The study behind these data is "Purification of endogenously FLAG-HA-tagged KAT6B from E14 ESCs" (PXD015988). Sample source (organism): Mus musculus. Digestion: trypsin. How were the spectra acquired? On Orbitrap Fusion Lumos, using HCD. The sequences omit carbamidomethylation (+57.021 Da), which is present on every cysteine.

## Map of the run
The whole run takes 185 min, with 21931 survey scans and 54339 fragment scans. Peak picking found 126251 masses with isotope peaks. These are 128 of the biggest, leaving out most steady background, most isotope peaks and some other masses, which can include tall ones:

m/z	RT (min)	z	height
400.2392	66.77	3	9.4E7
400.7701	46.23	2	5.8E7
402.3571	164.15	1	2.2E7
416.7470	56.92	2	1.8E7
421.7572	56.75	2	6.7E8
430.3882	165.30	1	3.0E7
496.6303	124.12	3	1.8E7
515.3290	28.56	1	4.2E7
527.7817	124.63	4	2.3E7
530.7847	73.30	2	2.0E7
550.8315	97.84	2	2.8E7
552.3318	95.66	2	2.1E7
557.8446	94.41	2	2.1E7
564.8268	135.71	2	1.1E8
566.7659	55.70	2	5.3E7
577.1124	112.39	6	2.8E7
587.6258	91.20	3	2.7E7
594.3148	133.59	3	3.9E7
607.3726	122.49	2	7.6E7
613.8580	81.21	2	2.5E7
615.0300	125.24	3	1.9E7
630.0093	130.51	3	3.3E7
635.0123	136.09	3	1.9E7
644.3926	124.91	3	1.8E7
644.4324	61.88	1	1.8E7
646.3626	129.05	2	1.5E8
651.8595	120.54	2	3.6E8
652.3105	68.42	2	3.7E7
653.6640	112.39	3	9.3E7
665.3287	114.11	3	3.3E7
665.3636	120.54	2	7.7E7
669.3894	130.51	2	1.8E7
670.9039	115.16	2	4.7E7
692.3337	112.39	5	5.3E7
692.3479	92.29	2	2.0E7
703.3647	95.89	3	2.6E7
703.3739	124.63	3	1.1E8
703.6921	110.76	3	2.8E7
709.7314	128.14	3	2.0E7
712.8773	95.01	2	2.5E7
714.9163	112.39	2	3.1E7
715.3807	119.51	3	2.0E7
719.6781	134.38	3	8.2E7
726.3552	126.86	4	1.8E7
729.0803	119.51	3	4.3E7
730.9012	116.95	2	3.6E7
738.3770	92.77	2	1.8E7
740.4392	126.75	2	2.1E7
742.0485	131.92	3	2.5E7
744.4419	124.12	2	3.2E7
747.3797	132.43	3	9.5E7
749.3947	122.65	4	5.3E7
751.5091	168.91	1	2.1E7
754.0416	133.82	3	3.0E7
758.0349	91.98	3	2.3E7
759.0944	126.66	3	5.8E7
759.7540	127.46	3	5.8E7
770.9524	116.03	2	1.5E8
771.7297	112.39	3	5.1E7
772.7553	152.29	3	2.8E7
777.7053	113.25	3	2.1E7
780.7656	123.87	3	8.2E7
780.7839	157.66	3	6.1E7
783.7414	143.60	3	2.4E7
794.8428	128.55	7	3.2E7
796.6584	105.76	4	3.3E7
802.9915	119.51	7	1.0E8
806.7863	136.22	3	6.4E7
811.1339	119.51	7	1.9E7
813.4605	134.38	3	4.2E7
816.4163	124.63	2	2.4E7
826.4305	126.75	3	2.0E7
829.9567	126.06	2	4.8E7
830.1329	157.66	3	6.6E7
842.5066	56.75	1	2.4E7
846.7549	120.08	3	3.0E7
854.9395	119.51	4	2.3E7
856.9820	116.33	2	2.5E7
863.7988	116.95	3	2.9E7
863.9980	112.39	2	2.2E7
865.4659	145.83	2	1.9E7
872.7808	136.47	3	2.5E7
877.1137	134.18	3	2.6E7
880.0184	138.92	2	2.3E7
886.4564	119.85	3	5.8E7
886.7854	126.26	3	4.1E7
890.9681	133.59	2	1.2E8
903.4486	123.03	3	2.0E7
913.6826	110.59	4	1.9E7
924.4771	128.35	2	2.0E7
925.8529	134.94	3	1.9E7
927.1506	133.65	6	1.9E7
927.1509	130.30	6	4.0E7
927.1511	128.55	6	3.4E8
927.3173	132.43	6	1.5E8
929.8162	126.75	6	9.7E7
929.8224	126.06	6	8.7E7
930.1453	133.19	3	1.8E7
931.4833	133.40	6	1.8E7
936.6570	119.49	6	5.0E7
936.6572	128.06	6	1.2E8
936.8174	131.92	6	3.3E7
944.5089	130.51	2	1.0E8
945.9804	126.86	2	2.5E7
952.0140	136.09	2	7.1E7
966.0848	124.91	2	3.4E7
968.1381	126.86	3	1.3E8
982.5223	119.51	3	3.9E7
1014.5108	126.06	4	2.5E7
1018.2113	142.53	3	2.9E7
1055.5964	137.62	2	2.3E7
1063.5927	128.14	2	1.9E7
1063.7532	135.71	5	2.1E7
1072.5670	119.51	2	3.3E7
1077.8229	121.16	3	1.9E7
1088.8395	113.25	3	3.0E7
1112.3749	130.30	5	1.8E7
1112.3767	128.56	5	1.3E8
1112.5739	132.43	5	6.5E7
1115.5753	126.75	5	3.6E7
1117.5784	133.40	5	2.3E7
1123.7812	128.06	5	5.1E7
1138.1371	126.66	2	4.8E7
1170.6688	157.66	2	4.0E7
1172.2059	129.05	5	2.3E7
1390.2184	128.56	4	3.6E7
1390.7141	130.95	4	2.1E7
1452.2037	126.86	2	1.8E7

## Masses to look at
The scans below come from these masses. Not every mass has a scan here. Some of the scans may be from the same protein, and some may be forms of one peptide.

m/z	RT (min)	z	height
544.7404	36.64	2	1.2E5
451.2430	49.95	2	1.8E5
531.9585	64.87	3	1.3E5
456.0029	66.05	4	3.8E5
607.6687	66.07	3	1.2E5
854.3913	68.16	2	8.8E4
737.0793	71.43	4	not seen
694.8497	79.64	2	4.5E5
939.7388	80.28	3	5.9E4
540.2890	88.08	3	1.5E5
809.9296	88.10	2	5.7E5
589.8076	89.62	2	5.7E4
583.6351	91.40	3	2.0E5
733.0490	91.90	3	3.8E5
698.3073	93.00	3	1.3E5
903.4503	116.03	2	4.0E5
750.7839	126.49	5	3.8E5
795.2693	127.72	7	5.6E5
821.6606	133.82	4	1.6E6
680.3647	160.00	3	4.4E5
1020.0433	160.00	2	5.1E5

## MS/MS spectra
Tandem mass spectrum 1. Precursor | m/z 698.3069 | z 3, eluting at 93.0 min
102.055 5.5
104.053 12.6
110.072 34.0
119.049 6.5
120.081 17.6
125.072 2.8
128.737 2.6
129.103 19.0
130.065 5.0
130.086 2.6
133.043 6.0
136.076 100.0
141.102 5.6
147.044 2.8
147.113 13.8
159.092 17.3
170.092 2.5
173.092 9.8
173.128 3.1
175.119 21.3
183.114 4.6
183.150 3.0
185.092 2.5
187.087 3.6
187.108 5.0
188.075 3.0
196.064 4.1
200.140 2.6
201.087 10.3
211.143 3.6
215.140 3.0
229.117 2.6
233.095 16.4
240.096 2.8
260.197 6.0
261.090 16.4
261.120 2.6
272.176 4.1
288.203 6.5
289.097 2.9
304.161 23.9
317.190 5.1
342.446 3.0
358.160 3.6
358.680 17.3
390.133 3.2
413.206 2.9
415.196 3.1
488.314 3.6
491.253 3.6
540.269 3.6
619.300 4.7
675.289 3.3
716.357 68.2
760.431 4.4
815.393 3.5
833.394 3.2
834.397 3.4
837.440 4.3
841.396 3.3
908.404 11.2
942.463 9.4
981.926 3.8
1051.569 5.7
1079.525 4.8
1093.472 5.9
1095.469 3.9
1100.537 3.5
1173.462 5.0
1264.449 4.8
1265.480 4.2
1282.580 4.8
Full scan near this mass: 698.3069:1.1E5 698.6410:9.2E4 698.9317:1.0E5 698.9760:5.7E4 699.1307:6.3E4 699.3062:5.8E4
Likeliest peptide: MEEVWHYECIPSIDER 0.90
Protein: BEN domain-containing protein 3 (Bend3, Q6PAL0)
Annotation: 102.055 = imm. E; 104.053 = imm. M; 110.072 = imm. H; 133.043 = imm. C(cam); 136.076 = imm. Y; 159.092 = imm. W; 175.119 = y1+; 183.150 = internal IP-CO; 185.092 = internal PS; 211.143 = internal IP; 229.117 = internal EV; 233.095 = a2+; 261.090 = b2+; 304.161 = y2+; 358.160 = internal EEV; 358.680 = y6++; 390.133 = b3+; 413.206 = internal PSID; 415.196 = internal EVW; 619.300 = y5+; 675.289 = b5+; 716.357 = y6+; 908.404 = y14-NH3++

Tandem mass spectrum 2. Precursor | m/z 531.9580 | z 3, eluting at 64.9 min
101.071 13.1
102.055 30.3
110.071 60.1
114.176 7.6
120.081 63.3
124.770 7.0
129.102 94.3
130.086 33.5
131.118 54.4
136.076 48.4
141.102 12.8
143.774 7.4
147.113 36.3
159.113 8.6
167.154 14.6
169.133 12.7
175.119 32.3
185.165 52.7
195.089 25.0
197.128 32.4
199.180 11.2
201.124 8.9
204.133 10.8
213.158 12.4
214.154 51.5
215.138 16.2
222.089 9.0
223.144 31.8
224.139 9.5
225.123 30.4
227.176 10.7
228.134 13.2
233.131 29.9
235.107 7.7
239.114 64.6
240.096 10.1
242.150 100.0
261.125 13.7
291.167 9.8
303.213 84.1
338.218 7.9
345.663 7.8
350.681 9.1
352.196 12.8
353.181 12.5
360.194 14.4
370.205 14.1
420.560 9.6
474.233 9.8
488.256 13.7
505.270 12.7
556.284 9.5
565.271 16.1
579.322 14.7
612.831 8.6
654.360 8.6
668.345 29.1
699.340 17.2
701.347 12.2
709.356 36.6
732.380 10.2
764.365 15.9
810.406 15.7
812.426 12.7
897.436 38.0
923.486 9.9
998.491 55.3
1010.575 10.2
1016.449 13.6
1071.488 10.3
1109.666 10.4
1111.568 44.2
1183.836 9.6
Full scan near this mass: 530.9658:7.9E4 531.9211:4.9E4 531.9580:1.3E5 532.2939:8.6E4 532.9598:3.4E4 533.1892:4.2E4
Likeliest peptide: IQQILTSTGFSDKR 0.99
Protein: Dimethyladenosine transferase (Dimt1, Q9D0D4)
Annotation: 101.071 = imm. Q; 120.081 = imm. F; 175.119 = y1+; 214.154 = a2+; 224.139 = b2-H2O+; 225.123 = b2-NH3+; 242.150 = b2+; 303.213 = y2+; 352.196 = b3-H2O+; 353.181 = b3-NH3+; 370.205 = b3+; 505.270 = y4+; 556.284 = y10++; 612.831 = y11++; 668.345 = y12-NH3++; 709.356 = y6+; 732.380 = y13-NH3++; 810.406 = y7+; 897.436 = y8+; 998.491 = y9+; 1111.568 = y10+

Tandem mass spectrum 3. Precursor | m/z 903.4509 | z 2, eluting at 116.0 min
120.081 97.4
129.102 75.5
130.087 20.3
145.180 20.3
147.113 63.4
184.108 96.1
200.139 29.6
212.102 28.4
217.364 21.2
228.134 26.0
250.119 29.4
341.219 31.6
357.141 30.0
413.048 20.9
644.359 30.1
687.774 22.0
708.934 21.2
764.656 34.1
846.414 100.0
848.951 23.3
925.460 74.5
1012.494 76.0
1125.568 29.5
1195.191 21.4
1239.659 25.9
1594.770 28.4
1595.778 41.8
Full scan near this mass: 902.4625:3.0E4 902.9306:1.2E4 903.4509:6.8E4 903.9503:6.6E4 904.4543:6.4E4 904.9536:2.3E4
Likeliest peptide: NPPSGDLLSPYELFEK 0.90
Protein: BEN domain-containing protein 3 (Bend3, Q6PAL0)
Annotation: 120.081 = imm. F; 129.102 = y1-H2O+; 130.087 = y1-NH3+; 147.113 = y1+; 184.108 = a2+; 212.102 = b2+; 357.141 = internal PSGD; 846.414 = y15++; 925.460 = y7+; 1012.494 = y8+; 1125.568 = y9+; 1594.770 = y14+; 1595.778 = y14+ iso1

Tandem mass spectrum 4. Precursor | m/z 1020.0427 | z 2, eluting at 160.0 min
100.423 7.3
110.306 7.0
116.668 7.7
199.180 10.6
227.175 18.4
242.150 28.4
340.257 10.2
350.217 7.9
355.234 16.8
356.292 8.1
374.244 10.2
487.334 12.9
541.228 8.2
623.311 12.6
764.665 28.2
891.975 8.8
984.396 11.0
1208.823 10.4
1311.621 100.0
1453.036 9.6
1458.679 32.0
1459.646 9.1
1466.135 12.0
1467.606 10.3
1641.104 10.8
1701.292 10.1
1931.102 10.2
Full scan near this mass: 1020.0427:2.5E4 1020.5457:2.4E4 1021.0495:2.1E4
Likeliest peptide: LLLQLFPELFSDVDFSR 0.90
Protein: BEN domain-containing protein 3 (Bend3, Q6PAL0)
Annotation: 199.180 = a2+; 227.175 = b2+; 242.150 = internal LQ; 340.257 = b3+; 355.234 = internal LLQ; 623.311 = y5+; 1311.621 = y11+; 1458.679 = y12+

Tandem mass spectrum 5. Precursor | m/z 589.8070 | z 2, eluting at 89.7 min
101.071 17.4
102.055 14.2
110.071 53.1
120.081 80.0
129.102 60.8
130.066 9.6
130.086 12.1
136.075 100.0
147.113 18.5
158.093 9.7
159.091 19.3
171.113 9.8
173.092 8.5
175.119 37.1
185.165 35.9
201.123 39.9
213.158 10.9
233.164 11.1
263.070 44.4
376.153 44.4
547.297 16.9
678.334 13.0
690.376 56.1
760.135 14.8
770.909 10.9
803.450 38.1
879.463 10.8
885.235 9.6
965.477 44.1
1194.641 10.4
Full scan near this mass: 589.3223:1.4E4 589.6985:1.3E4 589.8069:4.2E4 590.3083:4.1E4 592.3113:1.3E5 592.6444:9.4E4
Likeliest peptide: M(ox)DLLSLEVSR 0.90
Protein: BEN domain-containing protein 3 (Bend3, Q6PAL0)
Annotation: 102.055 = imm. E; 158.093 = y1-NH3+; 175.119 = y1+; 263.070 = b2+; 376.153 = b3+; 690.376 = y6+; 803.450 = y7+

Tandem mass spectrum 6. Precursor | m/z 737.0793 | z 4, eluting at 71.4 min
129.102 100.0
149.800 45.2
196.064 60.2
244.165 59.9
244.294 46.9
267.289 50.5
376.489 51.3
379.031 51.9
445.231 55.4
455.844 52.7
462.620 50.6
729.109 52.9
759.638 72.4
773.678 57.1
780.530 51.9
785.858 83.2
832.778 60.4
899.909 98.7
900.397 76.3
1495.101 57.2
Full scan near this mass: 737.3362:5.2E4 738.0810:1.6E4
Likeliest peptide: KSGAAEEDDSGVEVYYREGEDEVGEPK picked at isotope +1 0.60
Protein: Protein RRP5 homolog (Pdcd11, Q6NS46), if the peptide is right
Annotation: 129.102 = y1-H2O+; 244.165 = y2+; 785.858 = y13++; 899.909 = y15++

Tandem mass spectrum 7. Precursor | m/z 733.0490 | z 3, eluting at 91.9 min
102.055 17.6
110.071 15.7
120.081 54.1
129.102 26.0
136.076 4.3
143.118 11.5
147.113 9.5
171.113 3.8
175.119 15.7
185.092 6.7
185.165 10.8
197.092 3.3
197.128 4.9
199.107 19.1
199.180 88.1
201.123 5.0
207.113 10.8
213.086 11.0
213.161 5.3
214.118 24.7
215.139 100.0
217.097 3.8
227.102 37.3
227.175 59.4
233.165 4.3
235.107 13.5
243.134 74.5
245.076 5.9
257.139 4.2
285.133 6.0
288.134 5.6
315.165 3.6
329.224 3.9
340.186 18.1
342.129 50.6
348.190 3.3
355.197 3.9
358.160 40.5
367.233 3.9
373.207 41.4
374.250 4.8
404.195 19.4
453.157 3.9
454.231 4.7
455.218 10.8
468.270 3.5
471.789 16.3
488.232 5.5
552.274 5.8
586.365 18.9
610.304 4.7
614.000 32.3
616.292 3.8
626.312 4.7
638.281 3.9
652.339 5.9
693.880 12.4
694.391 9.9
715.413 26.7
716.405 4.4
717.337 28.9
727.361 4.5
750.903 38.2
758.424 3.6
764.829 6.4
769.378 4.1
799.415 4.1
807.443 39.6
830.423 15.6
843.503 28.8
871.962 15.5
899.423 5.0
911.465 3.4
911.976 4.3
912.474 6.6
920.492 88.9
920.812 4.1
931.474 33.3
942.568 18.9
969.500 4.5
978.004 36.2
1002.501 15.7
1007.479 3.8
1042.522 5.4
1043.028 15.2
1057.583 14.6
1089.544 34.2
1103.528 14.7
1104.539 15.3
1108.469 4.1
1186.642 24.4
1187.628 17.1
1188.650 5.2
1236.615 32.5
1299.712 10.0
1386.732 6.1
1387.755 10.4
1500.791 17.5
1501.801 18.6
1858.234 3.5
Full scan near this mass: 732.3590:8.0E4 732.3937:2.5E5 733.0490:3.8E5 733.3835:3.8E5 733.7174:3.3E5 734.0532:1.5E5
Likeliest peptide: IEDPEINSIEDVKEGQLLR 0.99
Protein: Protein RRP5 homolog (Pdcd11, Q6NS46)
Annotation: 102.055 = imm. E; 175.119 = y1+; 215.139 = a2+; 243.134 = b2+; 315.165 = internal INS; 340.186 = internal PEI; 342.129 = internal EDP; 358.160 = b3+; 454.231 = internal PEIN; 455.218 = b4+; 471.789 = y8++; 586.365 = y5+; 614.000 = y16+++; 652.339 = y17+++; 693.880 = y12++; 715.413 = y6+; 750.903 = y13++; 807.443 = y14++; 843.503 = y7+; 871.962 = y15++; 911.976 = y16-NH3++; 912.474 = y16-NH3++ iso1; 920.492 = y16++; 942.568 = y8+; 969.500 = y17-NH3++; 978.004 = y17++; 1042.522 = y18++; 1057.583 = y9+; 1186.642 = y10+; 1299.712 = y11+; 1500.791 = y13+; 1501.801 = y13+ iso1

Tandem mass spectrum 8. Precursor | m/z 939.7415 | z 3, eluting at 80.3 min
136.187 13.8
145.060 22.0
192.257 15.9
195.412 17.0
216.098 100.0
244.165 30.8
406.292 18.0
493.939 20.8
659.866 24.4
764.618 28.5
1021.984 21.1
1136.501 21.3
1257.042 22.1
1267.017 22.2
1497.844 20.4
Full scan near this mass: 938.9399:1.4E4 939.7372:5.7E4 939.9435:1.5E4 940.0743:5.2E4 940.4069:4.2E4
Likeliest peptide: SGAAEEDDSGVEVYYREGEDEVGEPK picked at isotope +1 0.60
Protein: Protein RRP5 homolog (Pdcd11, Q6NS46), if the peptide is right
Annotation: 145.060 = b2+; 216.098 = b3+; 244.165 = y2+; 1136.501 = y20++; 1257.042 = y22-NH3++

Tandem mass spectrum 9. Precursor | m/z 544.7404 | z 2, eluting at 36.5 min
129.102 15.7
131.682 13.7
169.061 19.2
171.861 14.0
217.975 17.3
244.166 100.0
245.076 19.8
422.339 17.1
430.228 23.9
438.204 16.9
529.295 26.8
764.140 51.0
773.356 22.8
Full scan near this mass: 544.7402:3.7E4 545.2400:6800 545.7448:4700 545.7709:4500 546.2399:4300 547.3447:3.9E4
Likeliest peptide: EGEDEVGEPK 0.90
Protein: Protein RRP5 homolog (Pdcd11, Q6NS46)
Annotation: 129.102 = y1-H2O+; 169.061 = b2-H2O+; 244.166 = y2+; 245.076 = internal ED; 430.228 = y4+; 529.295 = y5+; 773.356 = y7+

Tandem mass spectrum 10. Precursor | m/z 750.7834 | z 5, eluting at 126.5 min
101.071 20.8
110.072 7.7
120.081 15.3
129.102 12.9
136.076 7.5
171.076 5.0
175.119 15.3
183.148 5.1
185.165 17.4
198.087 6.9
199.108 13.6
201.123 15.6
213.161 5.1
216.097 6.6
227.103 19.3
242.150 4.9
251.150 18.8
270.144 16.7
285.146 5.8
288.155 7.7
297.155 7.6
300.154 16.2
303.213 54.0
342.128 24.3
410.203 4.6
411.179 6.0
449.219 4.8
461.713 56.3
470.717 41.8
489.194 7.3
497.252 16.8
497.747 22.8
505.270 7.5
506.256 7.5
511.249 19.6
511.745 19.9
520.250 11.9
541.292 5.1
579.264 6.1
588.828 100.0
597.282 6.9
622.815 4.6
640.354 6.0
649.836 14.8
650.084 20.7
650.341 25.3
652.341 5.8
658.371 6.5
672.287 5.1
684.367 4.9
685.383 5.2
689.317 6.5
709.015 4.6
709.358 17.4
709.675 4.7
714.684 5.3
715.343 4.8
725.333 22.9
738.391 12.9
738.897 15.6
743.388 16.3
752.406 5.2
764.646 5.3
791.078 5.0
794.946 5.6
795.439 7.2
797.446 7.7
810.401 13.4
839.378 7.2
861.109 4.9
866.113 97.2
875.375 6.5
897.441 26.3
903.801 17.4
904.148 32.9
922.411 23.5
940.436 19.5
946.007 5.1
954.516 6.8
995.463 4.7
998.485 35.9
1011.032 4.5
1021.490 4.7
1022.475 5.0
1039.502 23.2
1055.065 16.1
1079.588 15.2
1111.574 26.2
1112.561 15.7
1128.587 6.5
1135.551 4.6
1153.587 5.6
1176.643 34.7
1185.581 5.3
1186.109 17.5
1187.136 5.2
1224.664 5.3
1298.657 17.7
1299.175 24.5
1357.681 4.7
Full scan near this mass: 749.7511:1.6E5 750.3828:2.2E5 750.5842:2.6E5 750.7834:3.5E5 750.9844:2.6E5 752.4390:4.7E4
Likeliest peptide: IHCSVQNTVIPEDFSIADKIQ(deam)QILTSTGFSDKR picked at isotope +1 0.40 or IHCSVQNTVIPEDFSIADKIQQ(deam)ILTSTGFSDKR picked at isotope +1 0.35 or IHCSVQNTVIPEDFSIADKIQQILTSTGFSDKR picked at isotope +2 0.15
Deamidation and a 13C precursor both add about 1 Da.
Protein: Dimethyladenosine transferase (Dimt1, Q9D0D4)
Annotation (top candidate): 101.071 = imm. Q; 110.072 = imm. H; 120.081 = imm. F; 175.119 = y1+; 185.165 = internal VI-CO; 198.087 = internal NT-H2O; 199.108 = internal PE-CO; 201.123 = internal TV; 213.161 = internal VI; 216.097 = internal NT; 227.103 = internal PE; 242.150 = internal QI; 251.150 = b2+; 300.154 = internal IAD; 303.213 = y2+; 342.128 = internal PED; 411.179 = b3+; 449.219 = y8++; 461.713 = b8-H2O++; 470.717 = b8++; 489.194 = internal PEDF; 505.270 = y4+; 511.249 = b9-H2O++; 511.745 = b9-NH3++; 520.250 = b9++; 579.264 = b5-H2O+; 597.282 = b5+; 652.341 = y5+; 689.317 = internal PEDFSI; 709.358 = y6+; 725.333 = b6+; 791.078 = y21+++; 810.401 = y7+; 839.378 = b7+; 897.441 = y8+; 904.148 = y24+++; 922.411 = b8-H2O+; 940.436 = b8+; 946.007 = y17-H2O++; 998.485 = y9+; 1021.490 = b9-H2O+; 1022.475 = b9-NH3+; 1039.502 = b9+; 1055.065 = y19++; 1111.574 = y10+; 1128.587 = y20++; 1135.551 = b10-NH3+; 1186.109 = y21++; 1224.664 = y11+; 1299.175 = y23++

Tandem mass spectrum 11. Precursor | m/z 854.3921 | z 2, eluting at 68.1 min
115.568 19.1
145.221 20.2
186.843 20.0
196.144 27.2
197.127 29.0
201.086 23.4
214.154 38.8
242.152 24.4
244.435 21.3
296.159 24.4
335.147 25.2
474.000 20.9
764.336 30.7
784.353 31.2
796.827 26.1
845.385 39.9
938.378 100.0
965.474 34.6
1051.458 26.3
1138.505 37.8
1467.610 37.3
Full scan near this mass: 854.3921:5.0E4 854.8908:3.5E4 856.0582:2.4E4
Likeliest peptide: QIAEQSLSCGDLACR 0.90
Protein: BEN domain-containing protein 3 (Bend3, Q6PAL0)
Annotation: 201.086 = internal AE; 214.154 = a2+; 242.152 = b2+; 296.159 = b3-NH3+; 335.147 = y2+; 845.385 = prec-H2O++; 938.378 = y8+; 1051.458 = y9+; 1138.505 = y10+

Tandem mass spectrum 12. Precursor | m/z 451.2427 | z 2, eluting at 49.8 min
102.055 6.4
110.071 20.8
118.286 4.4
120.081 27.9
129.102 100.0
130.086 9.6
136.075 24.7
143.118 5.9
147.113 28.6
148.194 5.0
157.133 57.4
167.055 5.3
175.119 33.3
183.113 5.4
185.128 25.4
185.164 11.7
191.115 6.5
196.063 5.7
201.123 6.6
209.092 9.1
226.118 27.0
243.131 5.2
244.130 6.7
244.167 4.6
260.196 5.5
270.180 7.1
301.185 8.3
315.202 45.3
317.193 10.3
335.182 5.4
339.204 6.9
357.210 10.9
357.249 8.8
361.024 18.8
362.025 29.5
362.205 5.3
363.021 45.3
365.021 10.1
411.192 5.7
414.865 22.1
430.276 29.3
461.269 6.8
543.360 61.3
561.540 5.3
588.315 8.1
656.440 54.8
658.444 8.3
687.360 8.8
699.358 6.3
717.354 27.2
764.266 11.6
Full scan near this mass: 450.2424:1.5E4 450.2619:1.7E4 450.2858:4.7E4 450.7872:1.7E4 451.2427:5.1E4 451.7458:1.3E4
Likeliest peptide: ALECLPAK 0.95
Protein: Protein RRP5 homolog (Pdcd11, Q6NS46)
Annotation: 102.055 = imm. E; 129.102 = y1-H2O+; 130.086 = y1-NH3+; 147.113 = y1+; 157.133 = a2+; 185.128 = b2+; 201.123 = y2-NH3+; 315.202 = y3+; 588.315 = y5+; 717.354 = y6+

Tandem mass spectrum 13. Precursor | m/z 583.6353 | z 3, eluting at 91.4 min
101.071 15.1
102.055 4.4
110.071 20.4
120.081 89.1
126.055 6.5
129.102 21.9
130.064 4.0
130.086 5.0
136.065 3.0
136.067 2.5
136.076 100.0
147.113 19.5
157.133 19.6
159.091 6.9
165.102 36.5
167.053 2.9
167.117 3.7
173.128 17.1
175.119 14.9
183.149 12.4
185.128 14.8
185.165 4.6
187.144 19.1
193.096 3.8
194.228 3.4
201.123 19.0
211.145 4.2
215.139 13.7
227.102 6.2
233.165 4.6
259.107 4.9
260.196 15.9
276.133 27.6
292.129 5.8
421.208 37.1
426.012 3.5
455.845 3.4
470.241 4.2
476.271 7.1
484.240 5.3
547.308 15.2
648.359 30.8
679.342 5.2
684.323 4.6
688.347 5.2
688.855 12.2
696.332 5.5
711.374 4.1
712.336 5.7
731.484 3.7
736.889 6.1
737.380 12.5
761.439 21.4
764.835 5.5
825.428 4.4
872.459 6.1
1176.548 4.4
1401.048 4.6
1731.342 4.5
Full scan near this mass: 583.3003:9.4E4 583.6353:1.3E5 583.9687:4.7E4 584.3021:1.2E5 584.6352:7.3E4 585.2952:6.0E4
Likeliest peptide: FQPPPEYQLTASELK picked at isotope +1 0.99
Protein: BEN domain-containing protein 3 (Bend3, Q6PAL0)
Annotation: 101.071 = imm. Q; 102.055 = imm. E; 120.081 = imm. F; 129.102 = y1-H2O+; 130.086 = y1-NH3+; 136.076 = imm. Y; 147.113 = y1+; 187.144 = internal LT-CO; 215.139 = internal LT; 227.102 = internal PE; 259.107 = b2-NH3+; 260.196 = y2+; 276.133 = b2+; 292.129 = internal YQ; 421.208 = internal PPPE; 470.241 = b4+; 476.271 = y4+; 547.308 = y5+; 648.359 = y6+; 696.332 = b6+; 736.889 = y13++; 761.439 = y7+

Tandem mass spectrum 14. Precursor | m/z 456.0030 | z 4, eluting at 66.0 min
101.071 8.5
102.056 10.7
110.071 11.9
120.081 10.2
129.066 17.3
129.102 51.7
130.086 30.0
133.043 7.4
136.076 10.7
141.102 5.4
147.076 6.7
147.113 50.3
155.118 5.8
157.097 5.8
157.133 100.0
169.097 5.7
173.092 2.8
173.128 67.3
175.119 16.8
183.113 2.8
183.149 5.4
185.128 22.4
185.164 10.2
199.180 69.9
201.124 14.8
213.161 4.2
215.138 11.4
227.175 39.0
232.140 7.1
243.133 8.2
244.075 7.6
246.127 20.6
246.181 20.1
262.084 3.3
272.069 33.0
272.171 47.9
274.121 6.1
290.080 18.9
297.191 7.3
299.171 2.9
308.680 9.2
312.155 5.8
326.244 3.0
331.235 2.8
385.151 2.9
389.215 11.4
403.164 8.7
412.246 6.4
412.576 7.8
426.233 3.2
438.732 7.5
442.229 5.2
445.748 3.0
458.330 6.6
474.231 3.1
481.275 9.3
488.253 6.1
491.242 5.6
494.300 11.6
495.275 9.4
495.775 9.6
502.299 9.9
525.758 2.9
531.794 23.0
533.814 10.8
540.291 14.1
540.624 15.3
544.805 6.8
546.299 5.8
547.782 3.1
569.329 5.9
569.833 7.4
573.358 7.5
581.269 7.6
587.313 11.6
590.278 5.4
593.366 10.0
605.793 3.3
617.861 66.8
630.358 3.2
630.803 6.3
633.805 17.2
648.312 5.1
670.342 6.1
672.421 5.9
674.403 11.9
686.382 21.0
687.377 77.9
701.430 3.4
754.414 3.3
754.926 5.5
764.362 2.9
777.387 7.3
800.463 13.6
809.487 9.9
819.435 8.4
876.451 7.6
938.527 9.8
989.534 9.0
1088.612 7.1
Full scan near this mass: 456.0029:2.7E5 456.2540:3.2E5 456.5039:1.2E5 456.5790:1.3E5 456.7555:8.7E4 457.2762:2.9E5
Likeliest peptide: ALECLPAKEHVDVIVK 0.99
Protein: Protein RRP5 homolog (Pdcd11, Q6NS46)
Annotation: 102.056 = imm. E; 110.071 = imm. H; 129.102 = y1-H2O+; 130.086 = y1-NH3+; 133.043 = imm. C(cam); 147.113 = y1+; 157.133 = a2+; 185.128 = b2+; 246.181 = y2+; 297.191 = internal PAK; 385.151 = internal LEC-H2O; 403.164 = internal LEC; 412.246 = y11+++; 426.233 = internal PAKE; 458.330 = y4+; 488.253 = b13+++; 533.814 = y9++; 546.299 = y14+++; 569.329 = y10++; 569.833 = y10++ iso1; 573.358 = y5+; 617.861 = y11++; 672.421 = y6+; 674.403 = y12++; 754.414 = y13++; 809.487 = y7+; 938.527 = y8+

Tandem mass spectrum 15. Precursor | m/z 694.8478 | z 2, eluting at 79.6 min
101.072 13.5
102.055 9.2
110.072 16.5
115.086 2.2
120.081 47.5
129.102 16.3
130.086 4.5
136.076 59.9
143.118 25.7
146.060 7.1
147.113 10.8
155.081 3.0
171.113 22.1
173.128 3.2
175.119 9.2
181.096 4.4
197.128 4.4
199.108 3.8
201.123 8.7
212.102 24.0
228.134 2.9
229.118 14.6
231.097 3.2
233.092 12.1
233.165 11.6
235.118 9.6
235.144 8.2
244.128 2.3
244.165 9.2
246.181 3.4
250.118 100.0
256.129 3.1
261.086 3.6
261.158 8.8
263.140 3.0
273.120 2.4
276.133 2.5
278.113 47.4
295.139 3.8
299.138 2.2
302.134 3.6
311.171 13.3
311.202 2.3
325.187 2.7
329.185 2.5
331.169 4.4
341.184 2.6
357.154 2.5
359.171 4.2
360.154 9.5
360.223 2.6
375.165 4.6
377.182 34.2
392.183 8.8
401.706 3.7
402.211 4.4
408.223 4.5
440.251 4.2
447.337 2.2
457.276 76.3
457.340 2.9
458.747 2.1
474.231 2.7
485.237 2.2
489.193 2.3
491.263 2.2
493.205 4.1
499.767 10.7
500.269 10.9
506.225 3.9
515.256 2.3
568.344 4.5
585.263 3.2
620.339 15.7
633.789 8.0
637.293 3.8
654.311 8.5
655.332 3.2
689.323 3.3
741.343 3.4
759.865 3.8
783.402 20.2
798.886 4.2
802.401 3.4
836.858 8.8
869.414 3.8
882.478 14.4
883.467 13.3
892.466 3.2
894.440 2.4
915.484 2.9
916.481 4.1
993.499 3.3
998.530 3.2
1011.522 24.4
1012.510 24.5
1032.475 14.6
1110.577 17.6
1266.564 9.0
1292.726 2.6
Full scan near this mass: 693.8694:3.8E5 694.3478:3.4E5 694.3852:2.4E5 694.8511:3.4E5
Likeliest peptide: NYVEVYYPNVK picked at isotope +1 0.99
Protein: BEN domain-containing protein 3 (Bend3, Q6PAL0)
Annotation: 102.055 = imm. E; 129.102 = y1-H2O+; 130.086 = y1-NH3+; 136.076 = imm. Y; 147.113 = y1+; 201.123 = internal VE-CO; 212.102 = internal PN; 229.118 = internal VE; 235.144 = internal YV-CO; 246.181 = y2+; 250.118 = a2+; 261.086 = b2-NH3+; 263.140 = internal YV; 278.113 = b2+; 311.171 = internal PNV; 359.171 = b3-H2O+; 360.154 = b3-NH3+; 360.223 = y3+; 375.165 = internal YPN; 377.182 = b3+; 392.183 = internal YVE; 440.251 = y4-NH3+; 457.276 = y4+; 474.231 = internal YPNV; 489.193 = b4-NH3+; 506.225 = b4+; 620.339 = y5+; 783.402 = y6+; 882.478 = y7+; 993.499 = y8-H2O+; 1011.522 = y8+; 1110.577 = y9+

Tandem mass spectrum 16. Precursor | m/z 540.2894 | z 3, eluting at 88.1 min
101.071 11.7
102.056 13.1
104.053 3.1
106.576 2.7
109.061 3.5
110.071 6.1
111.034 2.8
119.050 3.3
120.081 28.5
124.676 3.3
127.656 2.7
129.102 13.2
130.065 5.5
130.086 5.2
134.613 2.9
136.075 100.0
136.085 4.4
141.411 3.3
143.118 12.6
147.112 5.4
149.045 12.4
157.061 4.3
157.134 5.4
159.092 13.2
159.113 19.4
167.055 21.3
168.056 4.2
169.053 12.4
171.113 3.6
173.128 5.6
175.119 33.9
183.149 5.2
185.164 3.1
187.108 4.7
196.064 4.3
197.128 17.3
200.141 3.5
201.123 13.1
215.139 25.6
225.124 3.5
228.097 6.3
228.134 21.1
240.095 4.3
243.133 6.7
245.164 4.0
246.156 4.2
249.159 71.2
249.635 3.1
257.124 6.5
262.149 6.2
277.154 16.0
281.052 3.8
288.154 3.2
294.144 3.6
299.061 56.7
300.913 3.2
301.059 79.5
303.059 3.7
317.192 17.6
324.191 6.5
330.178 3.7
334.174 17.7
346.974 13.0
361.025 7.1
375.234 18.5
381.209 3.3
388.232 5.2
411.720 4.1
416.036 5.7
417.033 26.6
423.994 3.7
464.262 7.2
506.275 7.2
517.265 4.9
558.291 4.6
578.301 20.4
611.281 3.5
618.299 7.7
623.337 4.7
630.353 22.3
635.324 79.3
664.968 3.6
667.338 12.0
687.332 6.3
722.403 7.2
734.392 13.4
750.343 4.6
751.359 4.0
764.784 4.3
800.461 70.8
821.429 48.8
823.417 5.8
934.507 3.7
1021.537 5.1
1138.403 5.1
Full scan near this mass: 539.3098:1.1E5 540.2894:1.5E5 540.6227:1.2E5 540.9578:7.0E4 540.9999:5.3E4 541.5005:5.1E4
Likeliest peptide: EIVQQSLSVGNFAAR 0.99
Protein: BEN domain-containing protein 3 (Bend3, Q6PAL0)
Annotation: 101.071 = imm. Q; 102.056 = a1+; 120.081 = imm. F; 175.119 = y1+; 215.139 = a2+; 225.124 = b2-H2O+; 243.133 = b2+; 246.156 = y2+; 288.154 = internal SLS; 317.192 = y3+; 324.191 = b3-H2O+; 464.262 = y4+; 578.301 = y5+; 618.299 = y6-NH3+; 635.324 = y6+; 667.338 = b6-H2O+; 734.392 = y7+; 821.429 = y8+; 934.507 = y9+; 1021.537 = y10+
Apparently also in the isolation window: YLGLLENVR, charge 2, m/z 538.81; its peaks: 277.154 = b2+; 334.174 = b3+; 388.232 = y3+; 630.353 = y5+; 800.461 = y7+

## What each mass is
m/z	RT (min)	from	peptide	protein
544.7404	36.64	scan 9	EGEDEVGEPK	Pdcd11
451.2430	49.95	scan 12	ALECLPAK	Pdcd11
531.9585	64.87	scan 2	IQQILTSTGFSDKR	Dimt1
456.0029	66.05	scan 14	ALECLPAKEHVDVIVK	Pdcd11
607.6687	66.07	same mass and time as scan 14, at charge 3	ALECLPAKEHVDVIVK	Pdcd11
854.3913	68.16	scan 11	QIAEQSLSCGDLACR	Bend3
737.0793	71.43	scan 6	KSGAAEEDDSGVEVYYREGEDEVGEPK picked at isotope +1 (uncertain)	Pdcd11, if the peptide is right
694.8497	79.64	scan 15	NYVEVYYPNVK picked at isotope +1	Bend3
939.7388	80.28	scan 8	SGAAEEDDSGVEVYYREGEDEVGEPK picked at isotope +1 (uncertain)	Pdcd11, if the peptide is right
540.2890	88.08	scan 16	EIVQQSLSVGNFAAR	Bend3
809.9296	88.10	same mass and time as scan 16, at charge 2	EIVQQSLSVGNFAAR	Bend3
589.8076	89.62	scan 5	M(ox)DLLSLEVSR	Bend3
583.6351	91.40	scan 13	FQPPPEYQLTASELK picked at isotope +1	Bend3
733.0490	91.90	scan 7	IEDPEINSIEDVKEGQLLR	Pdcd11
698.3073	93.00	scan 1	MEEVWHYECIPSIDER	Bend3
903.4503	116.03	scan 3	NPPSGDLLSPYELFEK	Bend3
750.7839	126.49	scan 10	IHCSVQNTVIPEDFSIADKIQ(deam)QILTSTGFSDKR picked at isotope +1 (uncertain)	Dimt1
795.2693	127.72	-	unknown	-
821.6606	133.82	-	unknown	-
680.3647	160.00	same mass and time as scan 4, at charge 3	LLLQLFPELFSDVDFSR	Bend3
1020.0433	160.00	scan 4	LLLQLFPELFSDVDFSR	Bend3

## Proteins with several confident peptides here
- Scans 1, 3, 4, 5, 11, 13, 15 and 16: 8 peptides of BEN domain-containing protein 3 (Bend3, Q6PAL0). These scans cover residues 141-156, 214-223, 237-283, 306-316, 725-739 and 790-805 of its 825 residues.
- Scans 2 and 10: 2 peptides of Dimethyladenosine transferase (Dimt1, Q9D0D4). These scans cover residues 257-289 of its 313 residues.
- Scans 7, 9, 12 and 14: 4 peptides of Protein RRP5 homolog (Pdcd11, Q6NS46). These scans cover residues 1321-1339, 1498-1507 and 1742-1757 of its 1862 residues. Scans 6 and 8 may belong here too.